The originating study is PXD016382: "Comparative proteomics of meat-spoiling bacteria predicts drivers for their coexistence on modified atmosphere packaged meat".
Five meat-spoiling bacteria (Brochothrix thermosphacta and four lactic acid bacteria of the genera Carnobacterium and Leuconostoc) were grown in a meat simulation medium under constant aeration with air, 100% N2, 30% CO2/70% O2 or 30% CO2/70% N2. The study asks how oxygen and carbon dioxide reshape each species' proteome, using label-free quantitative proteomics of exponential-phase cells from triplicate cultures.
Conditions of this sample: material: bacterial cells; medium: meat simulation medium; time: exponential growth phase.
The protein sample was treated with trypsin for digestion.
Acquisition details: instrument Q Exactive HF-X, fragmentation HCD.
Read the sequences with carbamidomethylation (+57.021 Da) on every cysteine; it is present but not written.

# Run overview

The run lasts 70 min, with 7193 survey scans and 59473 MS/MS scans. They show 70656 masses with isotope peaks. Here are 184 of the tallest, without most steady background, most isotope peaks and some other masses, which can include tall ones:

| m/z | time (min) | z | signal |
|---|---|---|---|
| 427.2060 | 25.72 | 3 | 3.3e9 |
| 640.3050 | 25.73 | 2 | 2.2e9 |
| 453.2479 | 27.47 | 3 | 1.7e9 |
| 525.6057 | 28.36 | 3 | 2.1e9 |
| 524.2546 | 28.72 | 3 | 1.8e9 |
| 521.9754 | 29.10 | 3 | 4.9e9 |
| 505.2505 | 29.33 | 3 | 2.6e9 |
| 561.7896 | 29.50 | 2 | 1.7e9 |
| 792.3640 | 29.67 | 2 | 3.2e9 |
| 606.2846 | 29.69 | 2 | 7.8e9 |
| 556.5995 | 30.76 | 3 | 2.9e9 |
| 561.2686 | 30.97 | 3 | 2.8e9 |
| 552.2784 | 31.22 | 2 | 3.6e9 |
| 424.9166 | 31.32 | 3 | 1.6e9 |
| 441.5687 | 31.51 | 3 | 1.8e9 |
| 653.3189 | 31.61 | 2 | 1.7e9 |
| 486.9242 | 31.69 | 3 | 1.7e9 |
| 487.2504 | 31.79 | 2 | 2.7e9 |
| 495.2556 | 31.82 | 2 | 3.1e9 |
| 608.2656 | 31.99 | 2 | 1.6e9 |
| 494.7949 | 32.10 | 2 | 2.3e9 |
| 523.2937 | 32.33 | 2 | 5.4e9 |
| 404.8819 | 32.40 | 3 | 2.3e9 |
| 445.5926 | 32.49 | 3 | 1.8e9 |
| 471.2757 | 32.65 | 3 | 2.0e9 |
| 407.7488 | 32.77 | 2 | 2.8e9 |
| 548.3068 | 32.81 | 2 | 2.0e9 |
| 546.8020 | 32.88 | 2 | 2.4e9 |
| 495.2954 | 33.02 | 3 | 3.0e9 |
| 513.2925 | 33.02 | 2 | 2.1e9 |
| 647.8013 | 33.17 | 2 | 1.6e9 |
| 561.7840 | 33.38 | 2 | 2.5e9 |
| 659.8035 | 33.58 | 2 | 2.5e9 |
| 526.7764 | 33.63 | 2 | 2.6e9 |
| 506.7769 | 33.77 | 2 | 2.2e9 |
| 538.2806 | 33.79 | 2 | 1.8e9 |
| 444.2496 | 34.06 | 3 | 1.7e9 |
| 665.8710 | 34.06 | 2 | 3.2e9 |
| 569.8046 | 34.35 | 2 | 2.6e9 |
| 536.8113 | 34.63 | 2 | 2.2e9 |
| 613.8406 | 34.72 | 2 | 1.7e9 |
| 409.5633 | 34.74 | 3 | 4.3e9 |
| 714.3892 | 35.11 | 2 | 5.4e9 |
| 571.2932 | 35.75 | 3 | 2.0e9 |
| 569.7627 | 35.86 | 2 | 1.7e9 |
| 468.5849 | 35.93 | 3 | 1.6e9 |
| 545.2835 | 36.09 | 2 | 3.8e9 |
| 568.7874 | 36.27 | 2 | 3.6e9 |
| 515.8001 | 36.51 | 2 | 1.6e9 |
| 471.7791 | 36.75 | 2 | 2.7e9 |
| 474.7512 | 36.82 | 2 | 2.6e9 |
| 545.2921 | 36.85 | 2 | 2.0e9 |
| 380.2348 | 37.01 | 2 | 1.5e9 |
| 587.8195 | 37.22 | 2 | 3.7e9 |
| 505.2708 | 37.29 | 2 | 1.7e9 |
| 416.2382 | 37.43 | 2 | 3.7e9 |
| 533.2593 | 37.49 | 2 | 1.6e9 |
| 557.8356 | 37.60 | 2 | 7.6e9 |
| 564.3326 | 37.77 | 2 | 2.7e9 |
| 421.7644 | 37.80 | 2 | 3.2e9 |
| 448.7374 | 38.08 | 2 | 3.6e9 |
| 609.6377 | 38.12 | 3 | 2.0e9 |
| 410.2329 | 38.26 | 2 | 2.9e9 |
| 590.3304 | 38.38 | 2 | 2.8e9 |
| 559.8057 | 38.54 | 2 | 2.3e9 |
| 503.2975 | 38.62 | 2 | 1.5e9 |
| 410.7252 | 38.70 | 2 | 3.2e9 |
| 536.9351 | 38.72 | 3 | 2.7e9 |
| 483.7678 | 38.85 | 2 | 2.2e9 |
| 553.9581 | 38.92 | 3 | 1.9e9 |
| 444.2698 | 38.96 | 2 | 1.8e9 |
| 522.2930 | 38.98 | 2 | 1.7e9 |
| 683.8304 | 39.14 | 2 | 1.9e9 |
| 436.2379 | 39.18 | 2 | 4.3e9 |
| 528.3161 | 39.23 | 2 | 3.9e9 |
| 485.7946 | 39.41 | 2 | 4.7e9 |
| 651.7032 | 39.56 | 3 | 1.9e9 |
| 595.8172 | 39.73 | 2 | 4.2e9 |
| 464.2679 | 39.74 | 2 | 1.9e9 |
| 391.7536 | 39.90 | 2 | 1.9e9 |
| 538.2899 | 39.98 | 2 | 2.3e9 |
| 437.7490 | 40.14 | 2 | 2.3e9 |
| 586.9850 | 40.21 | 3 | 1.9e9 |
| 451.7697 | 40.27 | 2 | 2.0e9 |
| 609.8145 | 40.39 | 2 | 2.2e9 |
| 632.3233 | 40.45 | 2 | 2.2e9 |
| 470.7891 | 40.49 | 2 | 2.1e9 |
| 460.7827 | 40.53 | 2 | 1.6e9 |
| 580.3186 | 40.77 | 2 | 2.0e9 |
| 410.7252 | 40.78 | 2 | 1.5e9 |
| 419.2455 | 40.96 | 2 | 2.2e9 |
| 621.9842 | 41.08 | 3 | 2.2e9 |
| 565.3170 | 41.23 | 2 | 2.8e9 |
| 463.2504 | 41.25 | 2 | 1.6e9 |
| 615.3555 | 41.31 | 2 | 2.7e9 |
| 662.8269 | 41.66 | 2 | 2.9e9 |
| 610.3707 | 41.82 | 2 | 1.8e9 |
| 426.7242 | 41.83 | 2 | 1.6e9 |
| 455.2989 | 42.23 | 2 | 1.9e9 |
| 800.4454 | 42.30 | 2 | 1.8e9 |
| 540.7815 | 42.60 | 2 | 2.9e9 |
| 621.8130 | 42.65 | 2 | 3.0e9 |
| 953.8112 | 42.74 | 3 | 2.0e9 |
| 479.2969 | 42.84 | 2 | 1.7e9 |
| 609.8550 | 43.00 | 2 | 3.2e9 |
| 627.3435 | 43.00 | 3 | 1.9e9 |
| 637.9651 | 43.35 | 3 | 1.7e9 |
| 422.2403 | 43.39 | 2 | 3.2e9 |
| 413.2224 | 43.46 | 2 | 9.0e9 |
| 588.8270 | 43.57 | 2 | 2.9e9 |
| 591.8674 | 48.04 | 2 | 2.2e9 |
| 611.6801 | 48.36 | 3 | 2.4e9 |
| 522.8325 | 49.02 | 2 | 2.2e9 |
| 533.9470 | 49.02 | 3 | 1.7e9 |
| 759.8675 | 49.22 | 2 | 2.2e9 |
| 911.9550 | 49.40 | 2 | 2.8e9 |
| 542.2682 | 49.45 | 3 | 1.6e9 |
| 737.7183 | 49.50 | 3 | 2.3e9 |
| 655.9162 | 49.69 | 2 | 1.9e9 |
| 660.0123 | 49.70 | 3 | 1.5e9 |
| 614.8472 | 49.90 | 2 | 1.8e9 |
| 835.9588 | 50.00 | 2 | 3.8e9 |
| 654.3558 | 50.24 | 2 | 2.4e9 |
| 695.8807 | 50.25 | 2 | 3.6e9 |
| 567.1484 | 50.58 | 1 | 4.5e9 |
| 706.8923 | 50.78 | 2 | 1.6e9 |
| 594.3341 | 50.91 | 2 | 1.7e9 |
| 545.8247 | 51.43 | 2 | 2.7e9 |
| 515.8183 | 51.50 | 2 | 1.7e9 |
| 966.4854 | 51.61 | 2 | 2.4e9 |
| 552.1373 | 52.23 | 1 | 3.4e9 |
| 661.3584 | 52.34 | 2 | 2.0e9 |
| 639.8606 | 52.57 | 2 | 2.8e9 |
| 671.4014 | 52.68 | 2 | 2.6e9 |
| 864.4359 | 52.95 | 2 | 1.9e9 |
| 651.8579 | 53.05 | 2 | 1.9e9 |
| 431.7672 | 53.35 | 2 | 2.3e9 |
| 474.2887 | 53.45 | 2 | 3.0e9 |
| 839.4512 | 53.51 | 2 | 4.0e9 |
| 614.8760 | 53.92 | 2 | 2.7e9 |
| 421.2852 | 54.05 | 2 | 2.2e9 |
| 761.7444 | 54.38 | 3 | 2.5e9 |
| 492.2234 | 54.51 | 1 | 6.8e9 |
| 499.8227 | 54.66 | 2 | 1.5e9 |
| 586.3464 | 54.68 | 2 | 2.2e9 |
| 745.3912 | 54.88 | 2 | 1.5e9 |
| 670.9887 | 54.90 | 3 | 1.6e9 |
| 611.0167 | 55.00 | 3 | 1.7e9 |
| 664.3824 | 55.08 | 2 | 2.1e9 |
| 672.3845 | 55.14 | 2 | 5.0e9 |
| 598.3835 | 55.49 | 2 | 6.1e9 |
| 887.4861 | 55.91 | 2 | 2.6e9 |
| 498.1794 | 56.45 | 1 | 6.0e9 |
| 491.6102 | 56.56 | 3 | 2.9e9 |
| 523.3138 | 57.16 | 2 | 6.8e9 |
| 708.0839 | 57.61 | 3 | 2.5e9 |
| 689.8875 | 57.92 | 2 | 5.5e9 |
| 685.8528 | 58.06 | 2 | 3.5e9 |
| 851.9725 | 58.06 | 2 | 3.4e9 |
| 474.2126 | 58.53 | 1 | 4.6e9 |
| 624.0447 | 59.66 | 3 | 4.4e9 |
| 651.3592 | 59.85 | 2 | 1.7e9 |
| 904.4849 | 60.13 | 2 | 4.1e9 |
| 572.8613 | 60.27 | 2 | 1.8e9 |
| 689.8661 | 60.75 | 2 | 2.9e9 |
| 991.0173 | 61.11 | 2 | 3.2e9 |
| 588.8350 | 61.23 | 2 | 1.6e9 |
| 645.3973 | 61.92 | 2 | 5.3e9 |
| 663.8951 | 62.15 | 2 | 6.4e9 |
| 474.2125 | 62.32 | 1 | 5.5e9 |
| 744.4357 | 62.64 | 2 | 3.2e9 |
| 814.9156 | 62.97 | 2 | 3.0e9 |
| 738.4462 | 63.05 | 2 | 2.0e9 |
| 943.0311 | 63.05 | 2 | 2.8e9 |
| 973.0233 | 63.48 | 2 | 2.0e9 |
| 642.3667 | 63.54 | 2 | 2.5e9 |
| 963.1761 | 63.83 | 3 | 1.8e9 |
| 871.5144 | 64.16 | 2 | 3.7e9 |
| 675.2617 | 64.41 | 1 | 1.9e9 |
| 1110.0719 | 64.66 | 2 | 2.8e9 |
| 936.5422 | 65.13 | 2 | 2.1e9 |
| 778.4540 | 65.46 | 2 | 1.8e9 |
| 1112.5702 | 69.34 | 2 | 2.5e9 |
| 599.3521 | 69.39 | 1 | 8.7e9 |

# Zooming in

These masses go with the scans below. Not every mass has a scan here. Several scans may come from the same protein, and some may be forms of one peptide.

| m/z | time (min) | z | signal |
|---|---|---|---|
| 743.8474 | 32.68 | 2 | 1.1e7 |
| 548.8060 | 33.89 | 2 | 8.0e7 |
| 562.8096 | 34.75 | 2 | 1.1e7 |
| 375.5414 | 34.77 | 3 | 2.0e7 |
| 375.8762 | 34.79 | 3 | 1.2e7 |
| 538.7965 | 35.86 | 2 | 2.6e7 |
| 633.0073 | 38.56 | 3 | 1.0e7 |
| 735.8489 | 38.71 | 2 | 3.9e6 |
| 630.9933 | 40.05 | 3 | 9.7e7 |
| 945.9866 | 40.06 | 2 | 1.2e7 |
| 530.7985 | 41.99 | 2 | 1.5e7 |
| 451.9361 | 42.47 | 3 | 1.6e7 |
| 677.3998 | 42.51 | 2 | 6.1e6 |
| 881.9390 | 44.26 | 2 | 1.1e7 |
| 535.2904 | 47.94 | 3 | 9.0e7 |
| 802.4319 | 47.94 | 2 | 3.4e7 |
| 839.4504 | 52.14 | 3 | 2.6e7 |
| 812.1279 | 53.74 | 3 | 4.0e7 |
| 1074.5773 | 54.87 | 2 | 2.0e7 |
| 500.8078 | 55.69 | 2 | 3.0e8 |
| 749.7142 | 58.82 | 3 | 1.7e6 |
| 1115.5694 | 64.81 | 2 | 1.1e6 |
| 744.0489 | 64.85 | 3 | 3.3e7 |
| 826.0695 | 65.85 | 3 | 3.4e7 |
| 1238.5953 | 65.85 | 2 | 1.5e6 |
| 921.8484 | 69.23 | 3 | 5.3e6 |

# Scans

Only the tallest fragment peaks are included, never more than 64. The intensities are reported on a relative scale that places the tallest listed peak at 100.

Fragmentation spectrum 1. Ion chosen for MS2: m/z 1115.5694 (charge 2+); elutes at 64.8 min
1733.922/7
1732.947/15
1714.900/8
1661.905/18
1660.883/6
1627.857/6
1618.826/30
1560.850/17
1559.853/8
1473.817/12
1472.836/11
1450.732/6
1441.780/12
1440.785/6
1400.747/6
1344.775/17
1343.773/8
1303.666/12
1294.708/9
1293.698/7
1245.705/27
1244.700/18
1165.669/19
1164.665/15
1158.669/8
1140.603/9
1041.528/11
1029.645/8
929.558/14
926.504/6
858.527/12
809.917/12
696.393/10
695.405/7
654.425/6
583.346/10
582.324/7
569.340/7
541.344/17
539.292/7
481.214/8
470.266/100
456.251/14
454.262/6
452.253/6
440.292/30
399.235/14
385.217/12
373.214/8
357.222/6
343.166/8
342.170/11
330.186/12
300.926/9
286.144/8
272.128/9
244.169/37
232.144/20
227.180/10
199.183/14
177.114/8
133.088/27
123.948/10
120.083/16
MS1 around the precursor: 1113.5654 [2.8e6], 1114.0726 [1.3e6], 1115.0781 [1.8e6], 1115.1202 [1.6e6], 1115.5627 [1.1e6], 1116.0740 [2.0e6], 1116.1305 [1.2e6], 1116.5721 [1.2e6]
Fragment ions:
454.262,y(4)
696.393,y(6)
926.504,y(8)
1041.528,y(9)
1140.603,y(10)
1303.666,y(11)
1450.732,y(12)
1618.826,y(14)
809.917,y(14)^2
330.186,b(3)-18
120.083,F immonium
Best hit: ISFYTPAFYVDMVELAHAR - 0.90
Source protein: Hydroxymethylglutaryl-CoA synthase (CKN69_05820, A0A2R8A2H4)
Further peaks fit a co-eluting peptide: VSESLSWFEPEILEIPPEK (2+), giving y(3) 373.214, y(4) 470.266, y(10) 1164.665, y(12) 1440.785

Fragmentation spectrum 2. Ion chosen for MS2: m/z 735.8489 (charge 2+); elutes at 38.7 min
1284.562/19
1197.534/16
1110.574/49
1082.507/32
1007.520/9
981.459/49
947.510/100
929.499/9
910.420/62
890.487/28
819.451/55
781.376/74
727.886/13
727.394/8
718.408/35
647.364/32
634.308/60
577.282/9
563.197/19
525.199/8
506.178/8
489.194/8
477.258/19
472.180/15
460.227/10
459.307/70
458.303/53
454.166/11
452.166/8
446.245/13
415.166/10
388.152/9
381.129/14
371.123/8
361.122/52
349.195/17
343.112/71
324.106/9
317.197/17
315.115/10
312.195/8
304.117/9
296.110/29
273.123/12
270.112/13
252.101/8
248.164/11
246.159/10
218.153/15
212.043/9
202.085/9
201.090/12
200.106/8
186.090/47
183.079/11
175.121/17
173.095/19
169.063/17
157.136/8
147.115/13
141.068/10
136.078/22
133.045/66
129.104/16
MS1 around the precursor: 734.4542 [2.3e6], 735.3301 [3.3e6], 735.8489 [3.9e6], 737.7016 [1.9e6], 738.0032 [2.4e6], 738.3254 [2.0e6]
Fragment ions:
147.115,y(1)
218.153,y(2)
349.195,y(3)
477.258,y(4)
647.364,y(6)
718.408,y(7)
819.451,y(8)
890.487,y(9)
947.510,y(10)
1110.574,y(11)
201.090,b(2)
361.122,b(3)
129.104,y(1)-18
460.227,y(4)-17
929.499,y(10)-18
183.079,b(2)-18
343.112,b(3)-18
506.178,b(4)-18
563.197,b(5)-18
173.095,a(2)
381.129,int CYG
452.166,int ACYG
133.045,C(cam) immonium
136.078,Y immonium
Best hit: EACYGATAGIQMAK - 0.99
Source protein: Hydroxymethylglutaryl-CoA synthase (CKN69_05820, A0A2R8A2H4)
Further peaks fit a co-eluting peptide: ANSDTAEFGMEAAR (2+), giving y(1) 175.121, b(2) 186.090, y(2) 246.159, b(3) 273.123, y(3) 317.197, b(4) 388.152, y(4) 446.245, y(5) 577.282, y(6) 634.308, y(7) 781.376, y(8) 910.420, y(9) 981.459, y(10) 1082.507, y(11) 1197.534

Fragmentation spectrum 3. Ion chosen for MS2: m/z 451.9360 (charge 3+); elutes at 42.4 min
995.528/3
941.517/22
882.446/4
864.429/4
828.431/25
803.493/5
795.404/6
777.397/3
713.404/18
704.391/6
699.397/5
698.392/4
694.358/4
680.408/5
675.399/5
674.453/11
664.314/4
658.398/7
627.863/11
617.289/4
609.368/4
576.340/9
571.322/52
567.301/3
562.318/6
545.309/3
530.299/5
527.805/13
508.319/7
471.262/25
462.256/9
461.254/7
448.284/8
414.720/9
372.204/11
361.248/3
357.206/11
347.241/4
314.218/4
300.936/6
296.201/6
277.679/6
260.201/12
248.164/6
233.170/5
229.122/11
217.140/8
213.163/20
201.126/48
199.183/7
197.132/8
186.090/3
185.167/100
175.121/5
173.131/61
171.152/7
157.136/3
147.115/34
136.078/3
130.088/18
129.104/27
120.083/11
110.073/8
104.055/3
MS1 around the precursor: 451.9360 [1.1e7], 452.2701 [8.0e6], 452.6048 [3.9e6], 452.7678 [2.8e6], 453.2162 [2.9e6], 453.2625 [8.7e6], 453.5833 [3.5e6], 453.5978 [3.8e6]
Fragment ions:
147.115,y(1)
260.201,y(2)
448.284,y(4)
576.340,y(5)
713.404,y(6)
357.206,y(6)^2
828.431,y(7)
414.720,y(7)^2
941.517,y(8)
471.262,y(8)^2
527.805,y(9)^2
571.322,y(10)^2
627.863,y(11)^2
213.163,b(2)
129.104,y(1)-18
130.088,y(1)-17
462.256,y(8)-18^2
562.318,y(10)-18^2
185.167,a(2)
173.131,int IS-28
201.126,int IS
229.122,int LD
110.073,H immonium
Best hit: VISLLDHQTSLK - 0.99
Source protein: Hydroxymethylglutaryl-CoA synthase (CKN69_05820, A0A2R8A2H4)

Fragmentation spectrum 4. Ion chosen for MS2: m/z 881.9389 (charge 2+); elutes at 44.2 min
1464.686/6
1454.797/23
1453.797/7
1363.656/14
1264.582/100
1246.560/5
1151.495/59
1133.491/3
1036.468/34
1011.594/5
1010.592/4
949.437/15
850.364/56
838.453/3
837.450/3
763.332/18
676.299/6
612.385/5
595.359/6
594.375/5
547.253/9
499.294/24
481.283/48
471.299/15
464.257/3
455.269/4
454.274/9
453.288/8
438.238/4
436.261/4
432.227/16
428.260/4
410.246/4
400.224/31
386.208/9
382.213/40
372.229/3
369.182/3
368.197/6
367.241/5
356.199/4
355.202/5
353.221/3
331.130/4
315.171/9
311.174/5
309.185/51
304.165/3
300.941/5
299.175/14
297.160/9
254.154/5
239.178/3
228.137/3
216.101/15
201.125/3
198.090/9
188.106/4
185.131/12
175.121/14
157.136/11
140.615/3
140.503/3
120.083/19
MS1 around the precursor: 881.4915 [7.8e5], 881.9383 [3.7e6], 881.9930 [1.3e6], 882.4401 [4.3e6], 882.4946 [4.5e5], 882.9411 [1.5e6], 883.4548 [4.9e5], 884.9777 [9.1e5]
Fragment ions:
175.121,y(1)
304.165,y(2)
432.227,y(3)
547.253,y(4)
676.299,y(5)
763.332,y(6)
850.364,y(7)
949.437,y(8)
1036.468,y(9)
1151.495,y(10)
1264.582,y(11)
1363.656,y(12)
185.131,b(2)
299.175,b(3)
400.224,b(4)
499.294,b(5)
612.385,b(6)
1133.491,y(10)-18
1246.560,y(11)-18
382.213,b(4)-18
481.283,b(5)-18
595.359,b(6)-17
157.136,a(2)
372.229,a(4)
471.299,a(5)
188.106,int NT-28
198.090,int NT-18
201.125,int TV
216.101,int NT
228.137,int LN
297.160,int NTV-18
315.171,int NTV
Best hit: ALNTVIDSVSSEDQER - 0.99
Source protein: Hydroxymethylglutaryl-CoA synthase (CKN69_05820, A0A2R8A2H4)

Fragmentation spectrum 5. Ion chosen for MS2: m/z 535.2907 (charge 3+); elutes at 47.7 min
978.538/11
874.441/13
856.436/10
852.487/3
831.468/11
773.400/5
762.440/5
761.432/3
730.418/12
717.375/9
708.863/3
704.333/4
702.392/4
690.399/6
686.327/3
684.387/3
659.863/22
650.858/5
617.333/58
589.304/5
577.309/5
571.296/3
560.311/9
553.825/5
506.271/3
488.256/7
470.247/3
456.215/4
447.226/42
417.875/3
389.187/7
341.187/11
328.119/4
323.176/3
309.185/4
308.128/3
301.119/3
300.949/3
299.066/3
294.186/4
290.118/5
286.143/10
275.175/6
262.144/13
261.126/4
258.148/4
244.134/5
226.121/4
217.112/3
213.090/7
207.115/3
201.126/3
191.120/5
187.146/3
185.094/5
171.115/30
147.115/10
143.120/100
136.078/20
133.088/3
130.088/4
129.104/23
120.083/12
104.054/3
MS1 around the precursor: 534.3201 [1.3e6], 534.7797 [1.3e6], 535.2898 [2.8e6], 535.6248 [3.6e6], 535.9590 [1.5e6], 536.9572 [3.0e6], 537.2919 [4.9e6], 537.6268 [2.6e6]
Fragment ions:
147.115,y(1)
262.144,y(2)
447.226,y(4)
560.311,y(5)
617.333,y(6)
730.418,y(7)
831.468,y(8)
978.538,y(9)
553.825,y(10)^2
659.863,y(12)^2
717.375,y(13)^2
171.115,b(2)
286.143,b(3)
773.400,b(7)
874.441,b(8)
129.104,y(1)-18
130.088,y(1)-17
244.134,y(2)-18
650.858,y(12)-18^2
708.863,y(13)-17^2
856.436,b(8)-18
143.120,a(2)
258.148,a(3)
185.094,int DP-28
213.090,int DP
301.119,int GQD
328.119,int DPD
341.187,int PDK
456.215,int DPDK
488.256,int PDKF
589.304,int PDKFT
702.392,int PDKFTI
120.083,F immonium
Best hit: GIDPDKFTIGIGQDK - 0.99
Source protein: Hydroxymethylglutaryl-CoA synthase (CKN69_05820, A0A2R8A2H4)
Further peaks fit a co-eluting peptide: GSYALALMDK (2+), giving b(3) 308.128, y(4) 506.271, y(5) 577.309, y(6) 690.399, y(7) 761.432

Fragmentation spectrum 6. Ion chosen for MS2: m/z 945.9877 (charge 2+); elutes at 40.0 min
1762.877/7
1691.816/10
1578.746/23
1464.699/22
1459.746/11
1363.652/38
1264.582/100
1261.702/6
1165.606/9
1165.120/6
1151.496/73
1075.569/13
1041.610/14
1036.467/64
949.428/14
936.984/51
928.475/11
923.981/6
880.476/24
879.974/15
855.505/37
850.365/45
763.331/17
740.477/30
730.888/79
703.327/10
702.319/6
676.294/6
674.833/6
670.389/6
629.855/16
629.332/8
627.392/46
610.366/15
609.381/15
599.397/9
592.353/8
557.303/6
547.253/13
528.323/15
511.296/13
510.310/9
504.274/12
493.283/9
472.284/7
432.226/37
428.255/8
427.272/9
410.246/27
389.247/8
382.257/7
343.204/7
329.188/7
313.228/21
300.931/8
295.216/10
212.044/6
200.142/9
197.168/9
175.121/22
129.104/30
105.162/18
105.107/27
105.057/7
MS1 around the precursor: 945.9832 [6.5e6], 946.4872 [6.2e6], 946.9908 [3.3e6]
Compared with scan 4, this peptide measures about 128.10 Da heavier. Shared peaks include that scan's y(5), y(6), y(7), y(8), y(9), y(10), y(11) and y(12). Shifted by that mass: that scan's b(2) to 313.228 (b(3) here), b(3) to 427.272 (b(4) here), b(4) to 528.323 (b(5) here), b(5) to 627.392 (b(6) here), b(6) to 740.477 (b(7) here).
Fragment ions:
175.121,y(1)
432.226,y(3)
547.253,y(4)
676.294,y(5)
763.331,y(6)
850.365,y(7)
949.428,y(8)
1036.467,y(9)
1151.496,y(10)
1264.582,y(11)
1363.652,y(12)
1464.699,y(13)
1578.746,y(14)
1691.816,y(15)
1762.877,y(16)
200.142,b(2)
313.228,b(3)
427.272,b(4)
528.323,b(5)
627.392,b(6)
740.477,b(7)
855.505,b(8)
428.255,b(8)^2
1041.610,b(10)
1459.746,b(14)
295.216,b(3)-18
410.246,b(4)-17
510.310,b(5)-18
511.296,b(5)-17
609.381,b(6)-18
610.366,b(6)-17
599.397,a(6)
936.984,prec-18^2
329.188,int LNT
Best hit: KALNTVIDSVSSEDQER - 0.99
Source protein: Hydroxymethylglutaryl-CoA synthase (CKN69_05820, A0A2R8A2H4)

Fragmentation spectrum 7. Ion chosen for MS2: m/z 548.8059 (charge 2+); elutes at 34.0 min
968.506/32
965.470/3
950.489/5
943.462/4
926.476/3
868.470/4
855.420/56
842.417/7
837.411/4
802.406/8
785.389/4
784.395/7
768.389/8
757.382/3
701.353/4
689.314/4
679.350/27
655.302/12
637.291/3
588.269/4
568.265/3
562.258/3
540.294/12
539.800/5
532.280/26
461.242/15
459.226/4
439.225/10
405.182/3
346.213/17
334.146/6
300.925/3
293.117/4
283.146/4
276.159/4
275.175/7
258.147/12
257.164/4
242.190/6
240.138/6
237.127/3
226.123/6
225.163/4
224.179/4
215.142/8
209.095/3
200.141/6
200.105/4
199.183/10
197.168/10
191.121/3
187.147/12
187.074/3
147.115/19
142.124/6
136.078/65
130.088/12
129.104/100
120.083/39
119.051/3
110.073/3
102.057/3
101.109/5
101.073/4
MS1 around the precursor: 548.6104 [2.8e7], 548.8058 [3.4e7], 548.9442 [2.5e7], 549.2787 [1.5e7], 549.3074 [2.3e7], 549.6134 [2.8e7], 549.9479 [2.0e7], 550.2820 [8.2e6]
Fragment ions:
147.115,y(1)
276.159,y(2)
439.225,y(3)
568.265,y(4)
655.302,y(5)
768.389,y(6)
855.420,y(7)
968.506,y(8)
242.190,b(2)
950.489,b(8)
129.104,y(1)-18
130.088,y(1)-17
258.147,y(2)-18
637.291,y(5)-18
837.411,y(7)-18
224.179,b(2)-18
225.163,b(2)-17
101.109,a(1)
539.800,prec-18^2
540.294,prec-17^2
293.117,int EY
102.057,E immonium
136.078,Y immonium
Best hit: KLSISEYEK - 0.99
Source protein: Hydroxymethylglutaryl-CoA synthase (CKN69_05820, A0A2R8A2H4)
Further peaks fit a co-eluting peptide: ITNKDETYFADAQK (3+), giving b(2) 215.142, y(2) 275.175, y(3) 346.213, y(4) 461.242, y(5) 532.280, y(6) 679.350, b(6) 701.353, b(7) 802.406, y(7) 842.417, y(8) 943.462, b(8) 965.470

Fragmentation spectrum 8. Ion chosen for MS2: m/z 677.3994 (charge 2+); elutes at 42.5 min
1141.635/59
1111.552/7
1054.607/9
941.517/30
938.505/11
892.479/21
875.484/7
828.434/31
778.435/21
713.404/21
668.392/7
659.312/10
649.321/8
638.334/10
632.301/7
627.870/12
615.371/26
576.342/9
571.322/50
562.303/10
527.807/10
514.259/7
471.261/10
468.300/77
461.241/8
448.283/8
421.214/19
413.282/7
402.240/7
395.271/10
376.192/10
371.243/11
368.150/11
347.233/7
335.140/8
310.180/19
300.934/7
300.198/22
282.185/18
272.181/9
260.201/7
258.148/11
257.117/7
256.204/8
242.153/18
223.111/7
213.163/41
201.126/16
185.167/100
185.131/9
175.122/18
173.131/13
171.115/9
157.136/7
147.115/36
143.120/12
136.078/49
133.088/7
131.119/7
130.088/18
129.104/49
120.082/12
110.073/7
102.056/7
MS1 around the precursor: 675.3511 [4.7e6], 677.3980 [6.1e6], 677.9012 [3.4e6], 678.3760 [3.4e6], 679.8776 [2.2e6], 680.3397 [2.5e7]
The same neutral mass as scan 3, in a different charge state and at about the same time. Recurring here: scan 3's y(5), y(6), y(7), y(8), y(8)^2, y(9)^2, y(10)^2 and y(11)^2.
Fragment ions:
147.115,y(1)
260.201,y(2)
347.233,y(3)
448.283,y(4)
576.342,y(5)
713.404,y(6)
828.434,y(7)
941.517,y(8)
471.261,y(8)^2
1054.607,y(9)
527.807,y(9)^2
1141.635,y(10)
571.322,y(10)^2
627.870,y(11)^2
213.163,b(2)
300.198,b(3)
413.282,b(4)
129.104,y(1)-18
130.088,y(1)-17
282.185,b(3)-18
395.271,b(4)-18
185.167,a(2)
668.392,prec-18^2
173.131,int IS-28
201.126,int IS
110.073,H immonium
Best hit: VISLLDHQTSLK - 0.99
Source protein: Hydroxymethylglutaryl-CoA synthase (CKN69_05820, A0A2R8A2H4)

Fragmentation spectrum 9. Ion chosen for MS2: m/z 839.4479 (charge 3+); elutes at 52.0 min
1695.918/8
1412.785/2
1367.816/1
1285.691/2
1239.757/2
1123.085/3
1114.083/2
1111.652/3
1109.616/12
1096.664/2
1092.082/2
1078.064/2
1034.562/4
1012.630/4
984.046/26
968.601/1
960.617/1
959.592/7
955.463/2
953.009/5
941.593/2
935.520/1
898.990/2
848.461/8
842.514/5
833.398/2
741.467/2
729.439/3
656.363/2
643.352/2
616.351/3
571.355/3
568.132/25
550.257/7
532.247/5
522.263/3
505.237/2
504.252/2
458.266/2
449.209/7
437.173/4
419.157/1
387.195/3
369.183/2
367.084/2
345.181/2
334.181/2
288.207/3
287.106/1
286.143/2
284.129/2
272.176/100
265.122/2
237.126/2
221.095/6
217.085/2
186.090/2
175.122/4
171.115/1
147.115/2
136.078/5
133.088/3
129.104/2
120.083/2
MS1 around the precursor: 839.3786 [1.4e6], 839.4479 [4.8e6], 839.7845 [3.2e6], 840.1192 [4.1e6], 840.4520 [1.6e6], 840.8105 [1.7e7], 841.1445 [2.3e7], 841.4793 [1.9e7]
Fragment ions:
175.122,y(1)
272.176,y(2)
616.351,y(5)
729.439,y(6)
842.514,y(7)
941.593,y(8)
1012.630,y(9)
1239.757,y(12)
1367.816,y(14)
935.520,y(19)^2
984.046,y(20)^2
1034.562,y(21)^2
1092.082,y(22)^2
221.095,b(2)
334.181,b(3)
449.209,b(4)
550.257,b(5)
1123.085,b(23)^2
532.247,b(5)-18
1114.083,b(23)-18^2
522.263,a(5)
171.115,int GL
186.090,int QG
217.085,int DT
284.129,int PGE
286.143,int GLD
345.181,int TKD
387.195,int GLDT
458.266,int ITKD
136.078,Y immonium
Best hit: YGLDTPGESTQGAGAVAVLITKDPR - 0.99
Source protein: Hydroxymethylglutaryl-CoA synthase (CKN69_05820, A0A2R8A2H4)

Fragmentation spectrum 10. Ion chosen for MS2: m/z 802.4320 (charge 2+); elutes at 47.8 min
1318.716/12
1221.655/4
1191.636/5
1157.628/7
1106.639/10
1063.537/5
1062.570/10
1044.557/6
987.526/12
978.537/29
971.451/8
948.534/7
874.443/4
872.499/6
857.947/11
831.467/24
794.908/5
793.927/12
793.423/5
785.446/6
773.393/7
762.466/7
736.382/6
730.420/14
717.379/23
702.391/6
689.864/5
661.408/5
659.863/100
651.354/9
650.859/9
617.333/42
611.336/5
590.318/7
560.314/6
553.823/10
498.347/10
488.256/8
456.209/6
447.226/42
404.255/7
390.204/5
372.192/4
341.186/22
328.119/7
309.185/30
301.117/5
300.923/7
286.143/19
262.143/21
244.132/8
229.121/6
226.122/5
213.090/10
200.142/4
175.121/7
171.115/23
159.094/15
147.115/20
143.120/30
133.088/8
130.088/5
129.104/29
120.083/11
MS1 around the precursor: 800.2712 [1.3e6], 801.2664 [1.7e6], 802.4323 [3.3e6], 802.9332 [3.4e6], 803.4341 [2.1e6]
Same neutral mass as scan 5, in a different charge state and at about the same time. Recurring here: scan 5's y(5), y(6), y(7), y(8), y(9), y(10)^2, y(12)^2 and y(13)^2.
Fragment ions:
147.115,y(1)
262.143,y(2)
390.204,y(3)
447.226,y(4)
560.314,y(5)
617.333,y(6)
730.420,y(7)
831.467,y(8)
978.537,y(9)
1106.639,y(10)
553.823,y(10)^2
1221.655,y(11)
611.336,y(11)^2
1318.716,y(12)
659.863,y(12)^2
717.379,y(13)^2
171.115,b(2)
286.143,b(3)
773.393,b(7)
874.443,b(8)
987.526,b(9)
1044.557,b(10)
1157.628,b(11)
129.104,y(1)-18
130.088,y(1)-17
244.132,y(2)-18
372.192,y(3)-18
650.859,y(12)-18^2
651.354,y(12)-17^2
143.120,a(2)
793.423,prec-18^2
213.090,int DP
229.121,int ID
301.117,int GQD
328.119,int DPD
341.186,int PDK
488.256,int PDKF
702.391,int PDKFTI
120.083,F immonium
Best hit: GIDPDKFTIGIGQDK - 0.99
Source protein: Hydroxymethylglutaryl-CoA synthase (CKN69_05820, A0A2R8A2H4)

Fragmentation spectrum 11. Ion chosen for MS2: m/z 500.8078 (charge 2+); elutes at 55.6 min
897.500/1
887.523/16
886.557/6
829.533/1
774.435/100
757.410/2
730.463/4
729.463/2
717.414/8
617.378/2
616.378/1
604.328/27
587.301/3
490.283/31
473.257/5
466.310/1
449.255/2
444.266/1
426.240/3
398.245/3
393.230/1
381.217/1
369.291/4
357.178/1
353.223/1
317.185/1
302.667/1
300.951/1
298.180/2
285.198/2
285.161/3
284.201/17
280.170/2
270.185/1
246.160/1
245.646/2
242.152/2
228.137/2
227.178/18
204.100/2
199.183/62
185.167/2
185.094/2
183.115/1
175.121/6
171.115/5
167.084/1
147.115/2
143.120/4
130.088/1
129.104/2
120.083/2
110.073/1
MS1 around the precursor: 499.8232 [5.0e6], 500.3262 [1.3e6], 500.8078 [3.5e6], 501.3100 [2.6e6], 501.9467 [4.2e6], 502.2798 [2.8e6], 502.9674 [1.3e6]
Fragment ions:
175.121,y(1)
246.160,y(2)
393.230,y(3)
490.283,y(4)
245.646,y(4)^2
604.328,y(5)
302.667,y(5)^2
717.414,y(6)
774.435,y(7)
887.523,y(8)
444.266,y(8)^2
227.178,b(2)
284.201,b(3)
473.257,y(4)-17
587.301,y(5)-17
757.410,y(7)-17
199.183,a(2)
143.120,int LG-28
171.115,int LG
228.137,int LN
285.161,int GLN
398.245,int LGLN
120.083,F immonium
Best hit: LLGLNPFAR - 0.99
Source protein: Hydroxymethylglutaryl-CoA synthase (CKN69_05820, A0A2R8A2H4)

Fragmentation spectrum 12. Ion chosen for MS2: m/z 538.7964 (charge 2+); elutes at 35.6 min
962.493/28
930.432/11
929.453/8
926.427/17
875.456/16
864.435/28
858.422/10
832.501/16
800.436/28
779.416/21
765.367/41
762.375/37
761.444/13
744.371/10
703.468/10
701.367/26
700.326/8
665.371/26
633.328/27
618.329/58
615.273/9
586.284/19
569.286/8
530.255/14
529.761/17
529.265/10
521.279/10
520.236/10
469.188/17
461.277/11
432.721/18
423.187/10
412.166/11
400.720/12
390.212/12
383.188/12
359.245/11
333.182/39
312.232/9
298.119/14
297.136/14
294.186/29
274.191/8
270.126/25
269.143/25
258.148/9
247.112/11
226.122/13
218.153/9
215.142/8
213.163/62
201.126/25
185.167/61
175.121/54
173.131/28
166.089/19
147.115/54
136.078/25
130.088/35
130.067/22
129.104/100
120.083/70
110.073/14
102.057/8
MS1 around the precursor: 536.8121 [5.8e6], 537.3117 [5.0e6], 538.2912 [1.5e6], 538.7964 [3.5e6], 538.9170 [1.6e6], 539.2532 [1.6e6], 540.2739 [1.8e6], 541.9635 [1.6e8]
Fragment ions:
175.121,y(1)
359.245,y(3)
618.329,y(6)
765.367,y(7)
383.188,y(7)^2
864.435,y(8)
432.721,y(8)^2
213.163,b(2)
312.232,b(3)
701.367,y(7)-64
800.436,y(8)-64
400.720,y(8)-64^2
185.167,a(2)
Best hit: VLVM(ox)GSDIAR - 0.90
Source protein: Hydroxymethylglutaryl-CoA synthase (CKN69_05820, A0A2R8A2H4)

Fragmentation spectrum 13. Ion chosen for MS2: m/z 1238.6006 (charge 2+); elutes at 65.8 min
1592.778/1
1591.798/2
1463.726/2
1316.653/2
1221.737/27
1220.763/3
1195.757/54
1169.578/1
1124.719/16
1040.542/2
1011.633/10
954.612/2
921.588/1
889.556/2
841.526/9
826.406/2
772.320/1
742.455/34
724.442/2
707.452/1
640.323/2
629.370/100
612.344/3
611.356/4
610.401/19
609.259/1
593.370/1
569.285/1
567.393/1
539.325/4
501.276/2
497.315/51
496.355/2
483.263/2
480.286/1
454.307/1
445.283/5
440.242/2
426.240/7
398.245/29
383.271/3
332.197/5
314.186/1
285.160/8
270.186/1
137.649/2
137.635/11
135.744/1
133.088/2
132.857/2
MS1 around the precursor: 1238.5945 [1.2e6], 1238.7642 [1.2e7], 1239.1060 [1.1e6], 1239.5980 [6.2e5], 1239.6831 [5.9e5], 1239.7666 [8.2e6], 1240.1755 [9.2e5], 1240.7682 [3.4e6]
Fragment ions:
440.242,y(3)
569.285,y(4)
640.323,y(5)
826.406,y(6)
1040.542,y(8)
1169.578,y(9)
1316.653,y(10)
1463.726,y(11)
609.259,b(5)
772.320,b(6)
Best hit: YSTEQYIQFFETIWAEHQR - 0.90
Source protein: Hydroxymethylglutaryl-CoA synthase (CKN69_05820, A0A2R8A2H4)

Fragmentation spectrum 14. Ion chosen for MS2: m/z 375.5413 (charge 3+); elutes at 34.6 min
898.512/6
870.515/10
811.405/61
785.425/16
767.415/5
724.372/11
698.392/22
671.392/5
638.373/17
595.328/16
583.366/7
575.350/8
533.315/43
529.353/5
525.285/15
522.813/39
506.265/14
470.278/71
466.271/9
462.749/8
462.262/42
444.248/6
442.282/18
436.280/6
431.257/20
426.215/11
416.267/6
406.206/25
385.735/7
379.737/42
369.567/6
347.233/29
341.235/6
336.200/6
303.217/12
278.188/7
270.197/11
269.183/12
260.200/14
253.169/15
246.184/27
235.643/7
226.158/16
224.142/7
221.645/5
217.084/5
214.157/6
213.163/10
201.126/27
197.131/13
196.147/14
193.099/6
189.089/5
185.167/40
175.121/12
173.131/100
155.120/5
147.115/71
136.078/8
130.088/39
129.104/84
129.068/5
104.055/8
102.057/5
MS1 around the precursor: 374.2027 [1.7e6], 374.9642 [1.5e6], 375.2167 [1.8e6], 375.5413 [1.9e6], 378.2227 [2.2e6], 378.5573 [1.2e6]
Fragment ions:
175.121,y(1)
303.217,y(2)
595.328,y(4)
724.372,y(5)
811.405,y(6)
406.206,y(6)^2
462.749,y(7)^2
506.265,y(8)^2
201.126,b(2)
173.131,a(2)
102.057,E immonium
136.078,Y immonium
Best hit: LSISEYEKR - 0.99
Source protein: Hydroxymethylglutaryl-CoA synthase (CKN69_05820, A0A2R8A2H4)

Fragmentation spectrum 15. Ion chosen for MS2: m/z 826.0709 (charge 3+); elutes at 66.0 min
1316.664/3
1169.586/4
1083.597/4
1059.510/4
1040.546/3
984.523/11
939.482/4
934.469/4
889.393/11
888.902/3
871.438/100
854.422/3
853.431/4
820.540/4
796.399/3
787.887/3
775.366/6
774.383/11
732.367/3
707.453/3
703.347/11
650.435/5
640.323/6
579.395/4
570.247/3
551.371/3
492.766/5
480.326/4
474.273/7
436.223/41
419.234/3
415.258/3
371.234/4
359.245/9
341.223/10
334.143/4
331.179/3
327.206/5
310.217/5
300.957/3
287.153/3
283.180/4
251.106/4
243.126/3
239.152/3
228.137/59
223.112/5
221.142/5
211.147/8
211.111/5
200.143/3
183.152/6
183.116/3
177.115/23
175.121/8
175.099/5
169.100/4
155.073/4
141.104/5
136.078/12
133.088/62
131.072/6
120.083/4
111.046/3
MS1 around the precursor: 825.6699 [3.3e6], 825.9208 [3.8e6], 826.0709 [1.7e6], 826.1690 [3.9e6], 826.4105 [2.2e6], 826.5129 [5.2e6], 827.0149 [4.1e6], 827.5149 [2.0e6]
The same neutral mass as scan 13, in a different charge state and at about the same time. The peaks in common include scan 13's y(5), y(8), y(9) and y(10).
Fragment ions:
175.121,y(1)
640.323,y(5)
939.482,y(7)
1040.546,y(8)
1169.586,y(9)
1316.664,y(10)
732.367,y(11)^2
796.399,y(12)^2
934.469,y(14)^2
251.106,b(2)
787.887,y(12)-17^2
334.143,b(3)-18
223.112,a(2)
120.083,F immonium
136.078,Y immonium
Best hit: YSTEQYIQFFETIWAEHQR - 0.90
Source protein: Hydroxymethylglutaryl-CoA synthase (CKN69_05820, A0A2R8A2H4)

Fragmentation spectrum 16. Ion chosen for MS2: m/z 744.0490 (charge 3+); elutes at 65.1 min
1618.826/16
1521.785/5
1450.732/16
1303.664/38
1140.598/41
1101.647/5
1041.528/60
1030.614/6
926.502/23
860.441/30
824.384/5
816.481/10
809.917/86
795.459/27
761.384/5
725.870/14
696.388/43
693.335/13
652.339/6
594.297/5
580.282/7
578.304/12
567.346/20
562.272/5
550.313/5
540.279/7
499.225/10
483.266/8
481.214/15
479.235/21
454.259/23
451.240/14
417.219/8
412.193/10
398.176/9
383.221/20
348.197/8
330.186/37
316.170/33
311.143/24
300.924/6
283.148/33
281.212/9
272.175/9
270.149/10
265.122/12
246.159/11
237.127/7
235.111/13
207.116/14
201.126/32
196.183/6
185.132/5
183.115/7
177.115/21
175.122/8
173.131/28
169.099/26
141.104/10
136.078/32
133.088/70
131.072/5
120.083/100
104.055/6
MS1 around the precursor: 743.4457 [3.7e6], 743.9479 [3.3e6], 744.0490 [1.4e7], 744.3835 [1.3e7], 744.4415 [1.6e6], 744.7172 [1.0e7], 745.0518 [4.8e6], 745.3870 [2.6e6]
Same neutral mass as scan 1, at another charge and at about the same time. The peaks in common include scan 1's y(6), y(8), y(9), y(10), y(11), y(12), y(14) and y(14)^2.
Fragment ions:
175.122,y(1)
246.159,y(2)
383.221,y(3)
454.259,y(4)
567.346,y(5)
696.388,y(6)
795.459,y(7)
926.502,y(8)
1041.528,y(9)
1140.598,y(10)
1303.664,y(11)
652.339,y(11)^2
1450.732,y(12)
725.870,y(12)^2
1521.785,y(13)
761.384,y(13)^2
1618.826,y(14)
809.917,y(14)^2
860.441,y(15)^2
201.126,b(2)
348.197,b(3)
550.313,y(5)-17
183.115,b(2)-18
330.186,b(3)-18
594.297,b(5)-18
173.131,a(2)
141.104,int PA-28
169.099,int PA
185.132,int LA
207.116,int SF-28
235.111,int SF
237.127,int YT-28
265.122,int YT
270.149,int TPA
283.148,int FY-28
311.143,int FY
316.170,int PAF
398.176,int SFY
412.193,int FYT
417.219,int TPAF
479.235,int PAFY
499.225,int SFYT
578.304,int PAFYV
693.335,int PAFYVD
104.055,M immonium
120.083,F immonium
136.078,Y immonium
Best hit: ISFYTPAFYVDMVELAHAR - 0.99
Source protein: Hydroxymethylglutaryl-CoA synthase (CKN69_05820, A0A2R8A2H4)

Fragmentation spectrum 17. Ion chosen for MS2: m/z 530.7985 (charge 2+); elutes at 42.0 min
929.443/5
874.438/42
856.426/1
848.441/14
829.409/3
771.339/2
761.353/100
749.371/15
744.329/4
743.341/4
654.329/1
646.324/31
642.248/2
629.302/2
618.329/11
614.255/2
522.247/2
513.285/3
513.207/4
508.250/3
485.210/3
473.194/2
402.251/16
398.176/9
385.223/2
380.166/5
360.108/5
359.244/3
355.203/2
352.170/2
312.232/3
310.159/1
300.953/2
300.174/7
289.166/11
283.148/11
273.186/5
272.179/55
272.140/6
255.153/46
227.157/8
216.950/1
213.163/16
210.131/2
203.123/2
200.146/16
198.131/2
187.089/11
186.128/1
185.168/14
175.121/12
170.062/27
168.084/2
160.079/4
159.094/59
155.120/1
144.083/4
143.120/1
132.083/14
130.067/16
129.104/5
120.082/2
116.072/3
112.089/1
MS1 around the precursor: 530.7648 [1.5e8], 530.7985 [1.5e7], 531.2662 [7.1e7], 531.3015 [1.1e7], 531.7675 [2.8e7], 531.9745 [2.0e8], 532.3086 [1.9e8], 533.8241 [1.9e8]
Compared with scan 12, the neutral mass is about 16.00 Da lighter. Recurring here: that scan's b(2), b(3), y(1), y(3) and y(6). Shifted by that mass: that scan's y(7) to 749.371, y(8) to 848.441.
Fragment ions:
175.121,y(1)
359.244,y(3)
618.329,y(6)
749.371,y(7)
848.441,y(8)
213.163,b(2)
312.232,b(3)
185.168,a(2)
112.089,R-17 immonium
Best hit: VLVMGSDIAR - 0.90
Source protein: Hydroxymethylglutaryl-CoA synthase (CKN69_05820, A0A2R8A2H4)
Further peaks fit a co-eluting peptide: WLDDEINR (2+), giving y(2) 289.166, b(2) 300.174, y(3) 402.251, y(5) 646.324, y(6) 761.353, y(7) 874.438

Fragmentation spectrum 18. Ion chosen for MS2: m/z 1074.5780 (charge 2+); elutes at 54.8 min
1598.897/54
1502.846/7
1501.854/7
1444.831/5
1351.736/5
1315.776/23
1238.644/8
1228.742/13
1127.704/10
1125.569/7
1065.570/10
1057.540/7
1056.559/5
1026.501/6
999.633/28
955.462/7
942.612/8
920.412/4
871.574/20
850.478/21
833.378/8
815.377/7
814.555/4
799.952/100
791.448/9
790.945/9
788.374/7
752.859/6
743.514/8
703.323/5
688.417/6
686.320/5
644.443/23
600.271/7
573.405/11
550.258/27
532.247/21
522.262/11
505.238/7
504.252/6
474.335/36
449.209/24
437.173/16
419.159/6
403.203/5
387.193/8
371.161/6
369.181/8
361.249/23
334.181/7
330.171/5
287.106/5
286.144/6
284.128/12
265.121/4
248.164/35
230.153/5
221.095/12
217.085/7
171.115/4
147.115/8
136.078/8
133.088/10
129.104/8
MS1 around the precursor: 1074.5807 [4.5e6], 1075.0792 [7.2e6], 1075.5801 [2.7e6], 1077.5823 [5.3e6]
Relative to scan 9, this peptide measures about 368.18 Da lighter. The peaks in common include that scan's b(2), b(3), b(4) and b(5). Shifted by that mass: scan 9's y(5) to 248.164 (y(2) here), y(6) to 361.249 (y(3) here), y(7) to 474.335 (y(4) here), y(8) to 573.405 (y(5) here), y(9) to 644.443 (y(6) here).
Fragment ions:
147.115,y(1)
248.164,y(2)
361.249,y(3)
474.335,y(4)
573.405,y(5)
644.443,y(6)
743.514,y(7)
814.555,y(8)
871.574,y(9)
942.612,y(10)
999.633,y(11)
1127.704,y(12)
1228.742,y(13)
1315.776,y(14)
1444.831,y(15)
1501.854,y(16)
1598.897,y(17)
799.952,y(17)^2
850.478,y(18)^2
221.095,b(2)
334.181,b(3)
449.209,b(4)
550.258,b(5)
833.378,b(8)
920.412,b(9)
129.104,y(1)-18
230.153,y(2)-18
790.945,y(17)-18^2
532.247,b(5)-18
686.320,b(7)-18
522.262,a(5)
1065.570,prec-18^2
171.115,int GL
217.085,int DT
284.128,int PGE
286.144,int GLD
330.171,int LDT
371.161,int DTPG
387.193,int GLDT
600.271,int PGESTQ
136.078,Y immonium
791.448,y(17)-18^2 M+1
1502.846,y(16) M+1
Best hit: YGLDTPGESTQGAGAVAVLITK - 0.99
Source protein: Hydroxymethylglutaryl-CoA synthase (CKN69_05820, A0A2R8A2H4)

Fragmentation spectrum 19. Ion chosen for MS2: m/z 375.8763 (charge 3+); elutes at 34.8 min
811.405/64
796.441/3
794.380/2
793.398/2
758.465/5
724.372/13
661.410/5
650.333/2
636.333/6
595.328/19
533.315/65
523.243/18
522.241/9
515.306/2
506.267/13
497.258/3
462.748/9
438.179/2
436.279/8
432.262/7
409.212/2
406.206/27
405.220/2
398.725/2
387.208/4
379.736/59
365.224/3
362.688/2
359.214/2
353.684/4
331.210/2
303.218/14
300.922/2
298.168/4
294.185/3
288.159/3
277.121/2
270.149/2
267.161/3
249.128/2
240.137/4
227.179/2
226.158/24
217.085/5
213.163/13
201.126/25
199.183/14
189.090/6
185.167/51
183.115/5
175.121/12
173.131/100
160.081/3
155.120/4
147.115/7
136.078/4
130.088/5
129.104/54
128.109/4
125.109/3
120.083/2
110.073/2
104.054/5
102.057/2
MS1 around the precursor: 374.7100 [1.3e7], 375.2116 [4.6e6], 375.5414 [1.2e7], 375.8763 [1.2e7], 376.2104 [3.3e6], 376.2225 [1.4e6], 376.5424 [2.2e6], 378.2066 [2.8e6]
Fragment ions:
175.121,y(1)
303.218,y(2)
432.262,y(3)
595.328,y(4)
298.168,y(4)^2
724.372,y(5)
362.688,y(5)^2
811.405,y(6)
406.206,y(6)^2
462.748,y(7)^2
506.267,y(8)^2
201.126,b(2)
353.684,y(5)-18^2
793.398,y(6)-18
794.380,y(6)-17
497.258,y(8)-18^2
183.115,b(2)-18
173.131,a(2)
189.090,int SE-28
217.085,int SE
270.149,int SIS-18
288.159,int SIS
102.057,E immonium
136.078,Y immonium
Best hit: LSISEYEKR as its M+1 isotope - 0.99
Source protein: Hydroxymethylglutaryl-CoA synthase (CKN69_05820, A0A2R8A2H4)

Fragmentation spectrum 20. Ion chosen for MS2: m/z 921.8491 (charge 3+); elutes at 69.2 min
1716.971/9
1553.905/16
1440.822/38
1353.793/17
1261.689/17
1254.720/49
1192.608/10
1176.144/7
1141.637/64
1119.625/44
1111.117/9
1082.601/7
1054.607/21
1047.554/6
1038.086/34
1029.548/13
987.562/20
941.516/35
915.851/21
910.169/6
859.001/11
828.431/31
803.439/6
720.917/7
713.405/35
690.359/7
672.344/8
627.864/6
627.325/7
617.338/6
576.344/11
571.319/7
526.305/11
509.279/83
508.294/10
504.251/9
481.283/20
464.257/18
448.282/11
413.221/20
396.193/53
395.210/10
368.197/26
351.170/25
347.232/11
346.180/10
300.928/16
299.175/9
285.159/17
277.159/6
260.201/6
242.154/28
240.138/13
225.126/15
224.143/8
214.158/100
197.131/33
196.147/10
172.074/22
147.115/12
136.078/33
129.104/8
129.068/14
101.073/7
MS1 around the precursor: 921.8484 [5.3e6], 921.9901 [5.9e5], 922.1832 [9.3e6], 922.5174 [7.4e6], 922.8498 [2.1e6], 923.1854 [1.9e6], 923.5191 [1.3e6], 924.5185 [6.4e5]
Relative to scan 3, this peptide measures about 1409.74 Da heavier. Shared peaks include that scan's y(2), y(4), y(5), y(6), y(7), y(8), y(10)^2 and y(11)^2.
Fragment ions:
147.115,y(1)
260.201,y(2)
347.232,y(3)
448.282,y(4)
576.344,y(5)
713.405,y(6)
828.431,y(7)
941.516,y(8)
1054.607,y(9)
1141.637,y(10)
571.319,y(10)^2
1254.720,y(11)
627.864,y(11)^2
1353.793,y(12)
1440.822,y(13)
720.917,y(13)^2
1553.905,y(14)
1716.971,y(15)
859.001,y(15)^2
987.562,y(18)^2
1038.086,y(19)^2
1119.625,y(20)^2
1261.689,y(23)^2
242.154,b(2)
299.175,b(3)
413.221,b(4)
526.305,b(5)
1047.554,b(10)
129.104,y(1)-18
1111.117,y(20)-17^2
224.143,b(2)-18
225.126,b(2)-17
395.210,b(4)-18
396.193,b(4)-17
508.294,b(5)-18
509.279,b(5)-17
672.344,b(6)-17
1029.548,b(10)-18
1192.608,b(11)-18
101.073,a(1)
214.158,a(2)
915.851,prec-18^3
172.074,int GN
277.159,int IY
285.159,int IGN
136.078,Y immonium
Best hit: QIGNIYTGSLYLSVISLLDHQTSLK - 0.99
Source protein: Hydroxymethylglutaryl-CoA synthase (CKN69_05820, A0A2R8A2H4)

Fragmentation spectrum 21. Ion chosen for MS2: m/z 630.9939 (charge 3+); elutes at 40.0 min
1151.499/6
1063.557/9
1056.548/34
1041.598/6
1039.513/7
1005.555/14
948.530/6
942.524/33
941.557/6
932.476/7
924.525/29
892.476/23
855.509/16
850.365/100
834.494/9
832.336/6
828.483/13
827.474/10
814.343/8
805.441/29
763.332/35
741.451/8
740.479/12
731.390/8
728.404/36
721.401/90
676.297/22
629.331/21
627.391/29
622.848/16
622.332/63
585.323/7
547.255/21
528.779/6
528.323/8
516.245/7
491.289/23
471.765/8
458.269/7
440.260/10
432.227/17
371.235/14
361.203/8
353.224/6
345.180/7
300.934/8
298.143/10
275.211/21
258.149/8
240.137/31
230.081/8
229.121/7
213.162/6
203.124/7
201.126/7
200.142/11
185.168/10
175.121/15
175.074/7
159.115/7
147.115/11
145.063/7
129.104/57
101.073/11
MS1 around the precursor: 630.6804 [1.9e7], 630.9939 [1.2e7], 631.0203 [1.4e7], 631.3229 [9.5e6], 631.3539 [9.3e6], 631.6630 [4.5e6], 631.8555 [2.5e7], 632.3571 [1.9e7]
Same neutral mass as scan 6, at another charge and at about the same time. Shared peaks include scan 6's b(10), y(1), y(3), y(4), y(5), y(6), y(7) and y(10).
Fragment ions:
175.121,y(1)
432.227,y(3)
547.255,y(4)
676.297,y(5)
763.332,y(6)
850.365,y(7)
1151.499,y(10)
200.142,b(2)
528.323,b(5)
627.391,b(6)
740.479,b(7)
855.509,b(8)
1041.598,b(10)
924.525,b(9)-18
101.073,Q immonium
Best hit: KALNTVIDSVSSEDQER - 0.99
Source protein: Hydroxymethylglutaryl-CoA synthase (CKN69_05820, A0A2R8A2H4)
Further peaks fit a co-eluting peptide: EKLSPVLAM(ox)MK (2+), giving y(1) 147.115, b(2) 258.149, b(3) 371.235, b(4) 458.269, y(7) 805.441, y(8) 892.476, y(9) 1005.555

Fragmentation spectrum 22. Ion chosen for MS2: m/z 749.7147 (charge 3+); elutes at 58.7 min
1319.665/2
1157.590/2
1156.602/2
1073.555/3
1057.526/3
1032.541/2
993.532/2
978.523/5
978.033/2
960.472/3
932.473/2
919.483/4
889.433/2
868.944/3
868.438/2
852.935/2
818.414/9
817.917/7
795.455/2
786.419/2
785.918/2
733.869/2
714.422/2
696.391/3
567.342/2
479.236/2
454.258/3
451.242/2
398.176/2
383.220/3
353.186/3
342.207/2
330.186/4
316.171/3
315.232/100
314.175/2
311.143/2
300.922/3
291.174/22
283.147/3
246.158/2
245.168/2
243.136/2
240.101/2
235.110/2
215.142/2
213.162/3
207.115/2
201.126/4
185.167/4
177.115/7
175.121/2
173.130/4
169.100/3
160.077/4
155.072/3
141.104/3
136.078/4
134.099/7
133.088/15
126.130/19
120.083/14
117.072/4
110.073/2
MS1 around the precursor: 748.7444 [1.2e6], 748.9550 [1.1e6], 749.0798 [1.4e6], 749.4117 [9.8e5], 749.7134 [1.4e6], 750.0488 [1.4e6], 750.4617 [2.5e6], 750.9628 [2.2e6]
Fragment ions:
175.121,y(1)
246.158,y(2)
383.220,y(3)
454.258,y(4)
567.342,y(5)
696.391,y(6)
795.455,y(7)
1057.526,y(9)
1156.602,y(10)
1319.665,y(11)
733.869,y(12)^2
817.917,y(14)^2
868.438,y(15)^2
201.126,b(2)
993.532,y(9)-64
785.918,y(14)-64^2
330.186,b(3)-18
173.130,a(2)
110.073,H immonium
120.083,F immonium
136.078,Y immonium
786.419,y(14)-64^2 M+1
818.414,y(14)^2 M+1
868.944,y(15)^2 M+1
Best hit: ISFYTPAFYVDM(ox)VELAHAR as its M+1 isotope - 0.99
Source protein: Hydroxymethylglutaryl-CoA synthase (CKN69_05820, A0A2R8A2H4)

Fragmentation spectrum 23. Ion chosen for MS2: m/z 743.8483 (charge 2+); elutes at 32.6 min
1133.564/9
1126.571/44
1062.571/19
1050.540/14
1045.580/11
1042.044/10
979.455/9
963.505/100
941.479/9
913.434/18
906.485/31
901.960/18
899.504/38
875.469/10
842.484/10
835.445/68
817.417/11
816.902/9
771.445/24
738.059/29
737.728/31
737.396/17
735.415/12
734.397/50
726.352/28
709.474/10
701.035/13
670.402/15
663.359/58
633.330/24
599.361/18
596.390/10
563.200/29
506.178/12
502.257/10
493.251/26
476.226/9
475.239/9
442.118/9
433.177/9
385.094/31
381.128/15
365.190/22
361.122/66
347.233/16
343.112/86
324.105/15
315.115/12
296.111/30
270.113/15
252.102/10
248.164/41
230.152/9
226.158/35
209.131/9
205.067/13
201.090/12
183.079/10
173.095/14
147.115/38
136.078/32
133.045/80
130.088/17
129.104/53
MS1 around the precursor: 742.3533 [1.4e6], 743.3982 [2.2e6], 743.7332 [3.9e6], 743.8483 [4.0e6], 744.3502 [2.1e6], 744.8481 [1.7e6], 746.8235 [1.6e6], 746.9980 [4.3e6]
Compared with scan 2, the neutral mass is about 16.00 Da heavier. The peaks in common include scan 2's b(2), b(3) and y(1). Moved by the same mass: scan 2's y(3) to 365.190, y(4) to 493.251, y(6) to 663.359, y(7) to 734.397, y(8) to 835.445.
Fragment ions:
147.115,y(1)
365.190,y(3)
493.251,y(4)
663.359,y(6)
734.397,y(7)
835.445,y(8)
906.485,y(9)
963.505,y(10)
1126.571,y(11)
201.090,b(2)
361.122,b(3)
129.104,y(1)-18
130.088,y(1)-17
475.239,y(4)-18
476.226,y(4)-17
599.361,y(6)-64
670.402,y(7)-64
771.445,y(8)-64
842.484,y(9)-64
899.504,y(10)-64
1062.571,y(11)-64
183.079,b(2)-18
343.112,b(3)-18
506.178,b(4)-18
563.200,b(5)-18
173.095,a(2)
296.111,int CY-28
324.105,int CY
381.128,int CYG
133.045,C(cam) immonium
136.078,Y immonium
Best hit: EACYGATAGIQM(ox)AK - 0.99
Source protein: Hydroxymethylglutaryl-CoA synthase (CKN69_05820, A0A2R8A2H4)
Further peaks fit a co-eluting peptide: KPTVGLLNNGTEENKGNDVTK (3+), giving b(2) 226.158, y(2) 248.164, y(3) 347.233, y(6) 633.330, b(7) 709.474, y(8) 875.469, y(10) 1133.564

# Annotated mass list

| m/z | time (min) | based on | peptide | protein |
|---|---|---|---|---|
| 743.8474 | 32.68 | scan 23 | EACYGATAGIQM(ox)AK | Hydroxymethylglutaryl-CoA synthase (A0A2R8A2H4) |
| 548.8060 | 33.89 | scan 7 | KLSISEYEK | Hydroxymethylglutaryl-CoA synthase (A0A2R8A2H4) |
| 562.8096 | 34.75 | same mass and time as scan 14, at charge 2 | LSISEYEKR | Hydroxymethylglutaryl-CoA synthase (A0A2R8A2H4) |
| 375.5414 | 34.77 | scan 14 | LSISEYEKR | Hydroxymethylglutaryl-CoA synthase (A0A2R8A2H4) |
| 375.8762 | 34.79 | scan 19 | LSISEYEKR as its M+1 isotope | Hydroxymethylglutaryl-CoA synthase (A0A2R8A2H4) |
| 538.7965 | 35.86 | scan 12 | VLVM(ox)GSDIAR | Hydroxymethylglutaryl-CoA synthase (A0A2R8A2H4) |
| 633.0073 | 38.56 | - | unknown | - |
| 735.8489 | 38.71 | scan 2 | EACYGATAGIQMAK | Hydroxymethylglutaryl-CoA synthase (A0A2R8A2H4) |
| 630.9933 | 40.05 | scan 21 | KALNTVIDSVSSEDQER | Hydroxymethylglutaryl-CoA synthase (A0A2R8A2H4) |
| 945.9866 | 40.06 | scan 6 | KALNTVIDSVSSEDQER | Hydroxymethylglutaryl-CoA synthase (A0A2R8A2H4) |
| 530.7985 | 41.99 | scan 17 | VLVMGSDIAR | Hydroxymethylglutaryl-CoA synthase (A0A2R8A2H4) |
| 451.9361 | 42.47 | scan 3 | VISLLDHQTSLK | Hydroxymethylglutaryl-CoA synthase (A0A2R8A2H4) |
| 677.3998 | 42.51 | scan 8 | VISLLDHQTSLK | Hydroxymethylglutaryl-CoA synthase (A0A2R8A2H4) |
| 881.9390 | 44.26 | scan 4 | ALNTVIDSVSSEDQER | Hydroxymethylglutaryl-CoA synthase (A0A2R8A2H4) |
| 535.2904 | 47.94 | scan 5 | GIDPDKFTIGIGQDK | Hydroxymethylglutaryl-CoA synthase (A0A2R8A2H4) |
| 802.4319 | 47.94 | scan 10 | GIDPDKFTIGIGQDK | Hydroxymethylglutaryl-CoA synthase (A0A2R8A2H4) |
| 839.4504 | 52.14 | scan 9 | YGLDTPGESTQGAGAVAVLITKDPR | Hydroxymethylglutaryl-CoA synthase (A0A2R8A2H4) |
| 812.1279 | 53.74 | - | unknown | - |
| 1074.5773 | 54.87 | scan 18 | YGLDTPGESTQGAGAVAVLITK | Hydroxymethylglutaryl-CoA synthase (A0A2R8A2H4) |
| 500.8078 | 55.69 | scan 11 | LLGLNPFAR | Hydroxymethylglutaryl-CoA synthase (A0A2R8A2H4) |
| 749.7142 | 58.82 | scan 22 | ISFYTPAFYVDM(ox)VELAHAR as its M+1 isotope | Hydroxymethylglutaryl-CoA synthase (A0A2R8A2H4) |
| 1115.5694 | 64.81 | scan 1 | ISFYTPAFYVDMVELAHAR | Hydroxymethylglutaryl-CoA synthase (A0A2R8A2H4) |
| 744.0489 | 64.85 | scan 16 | ISFYTPAFYVDMVELAHAR | Hydroxymethylglutaryl-CoA synthase (A0A2R8A2H4) |
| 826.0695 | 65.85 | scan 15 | YSTEQYIQFFETIWAEHQR | Hydroxymethylglutaryl-CoA synthase (A0A2R8A2H4) |
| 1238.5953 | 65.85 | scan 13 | YSTEQYIQFFETIWAEHQR | Hydroxymethylglutaryl-CoA synthase (A0A2R8A2H4) |
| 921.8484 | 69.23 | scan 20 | QIGNIYTGSLYLSVISLLDHQTSLK | Hydroxymethylglutaryl-CoA synthase (A0A2R8A2H4) |

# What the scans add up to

- Scans 1, 2, 3, 4, 5, 6, 7, 8, 9, 10, 11, 12, 13, 14, 15, 16, 17, 18, 19, 20, 21, 22 and 23: 14 peptides of Hydroxymethylglutaryl-CoA synthase (CKN69_05820, A0A2R8A2H4). These scans cover residues 8-41, 95-103, 109-122, 133-167, 200-218, 242-258, 272-296 and 341-350 of its 388 residues.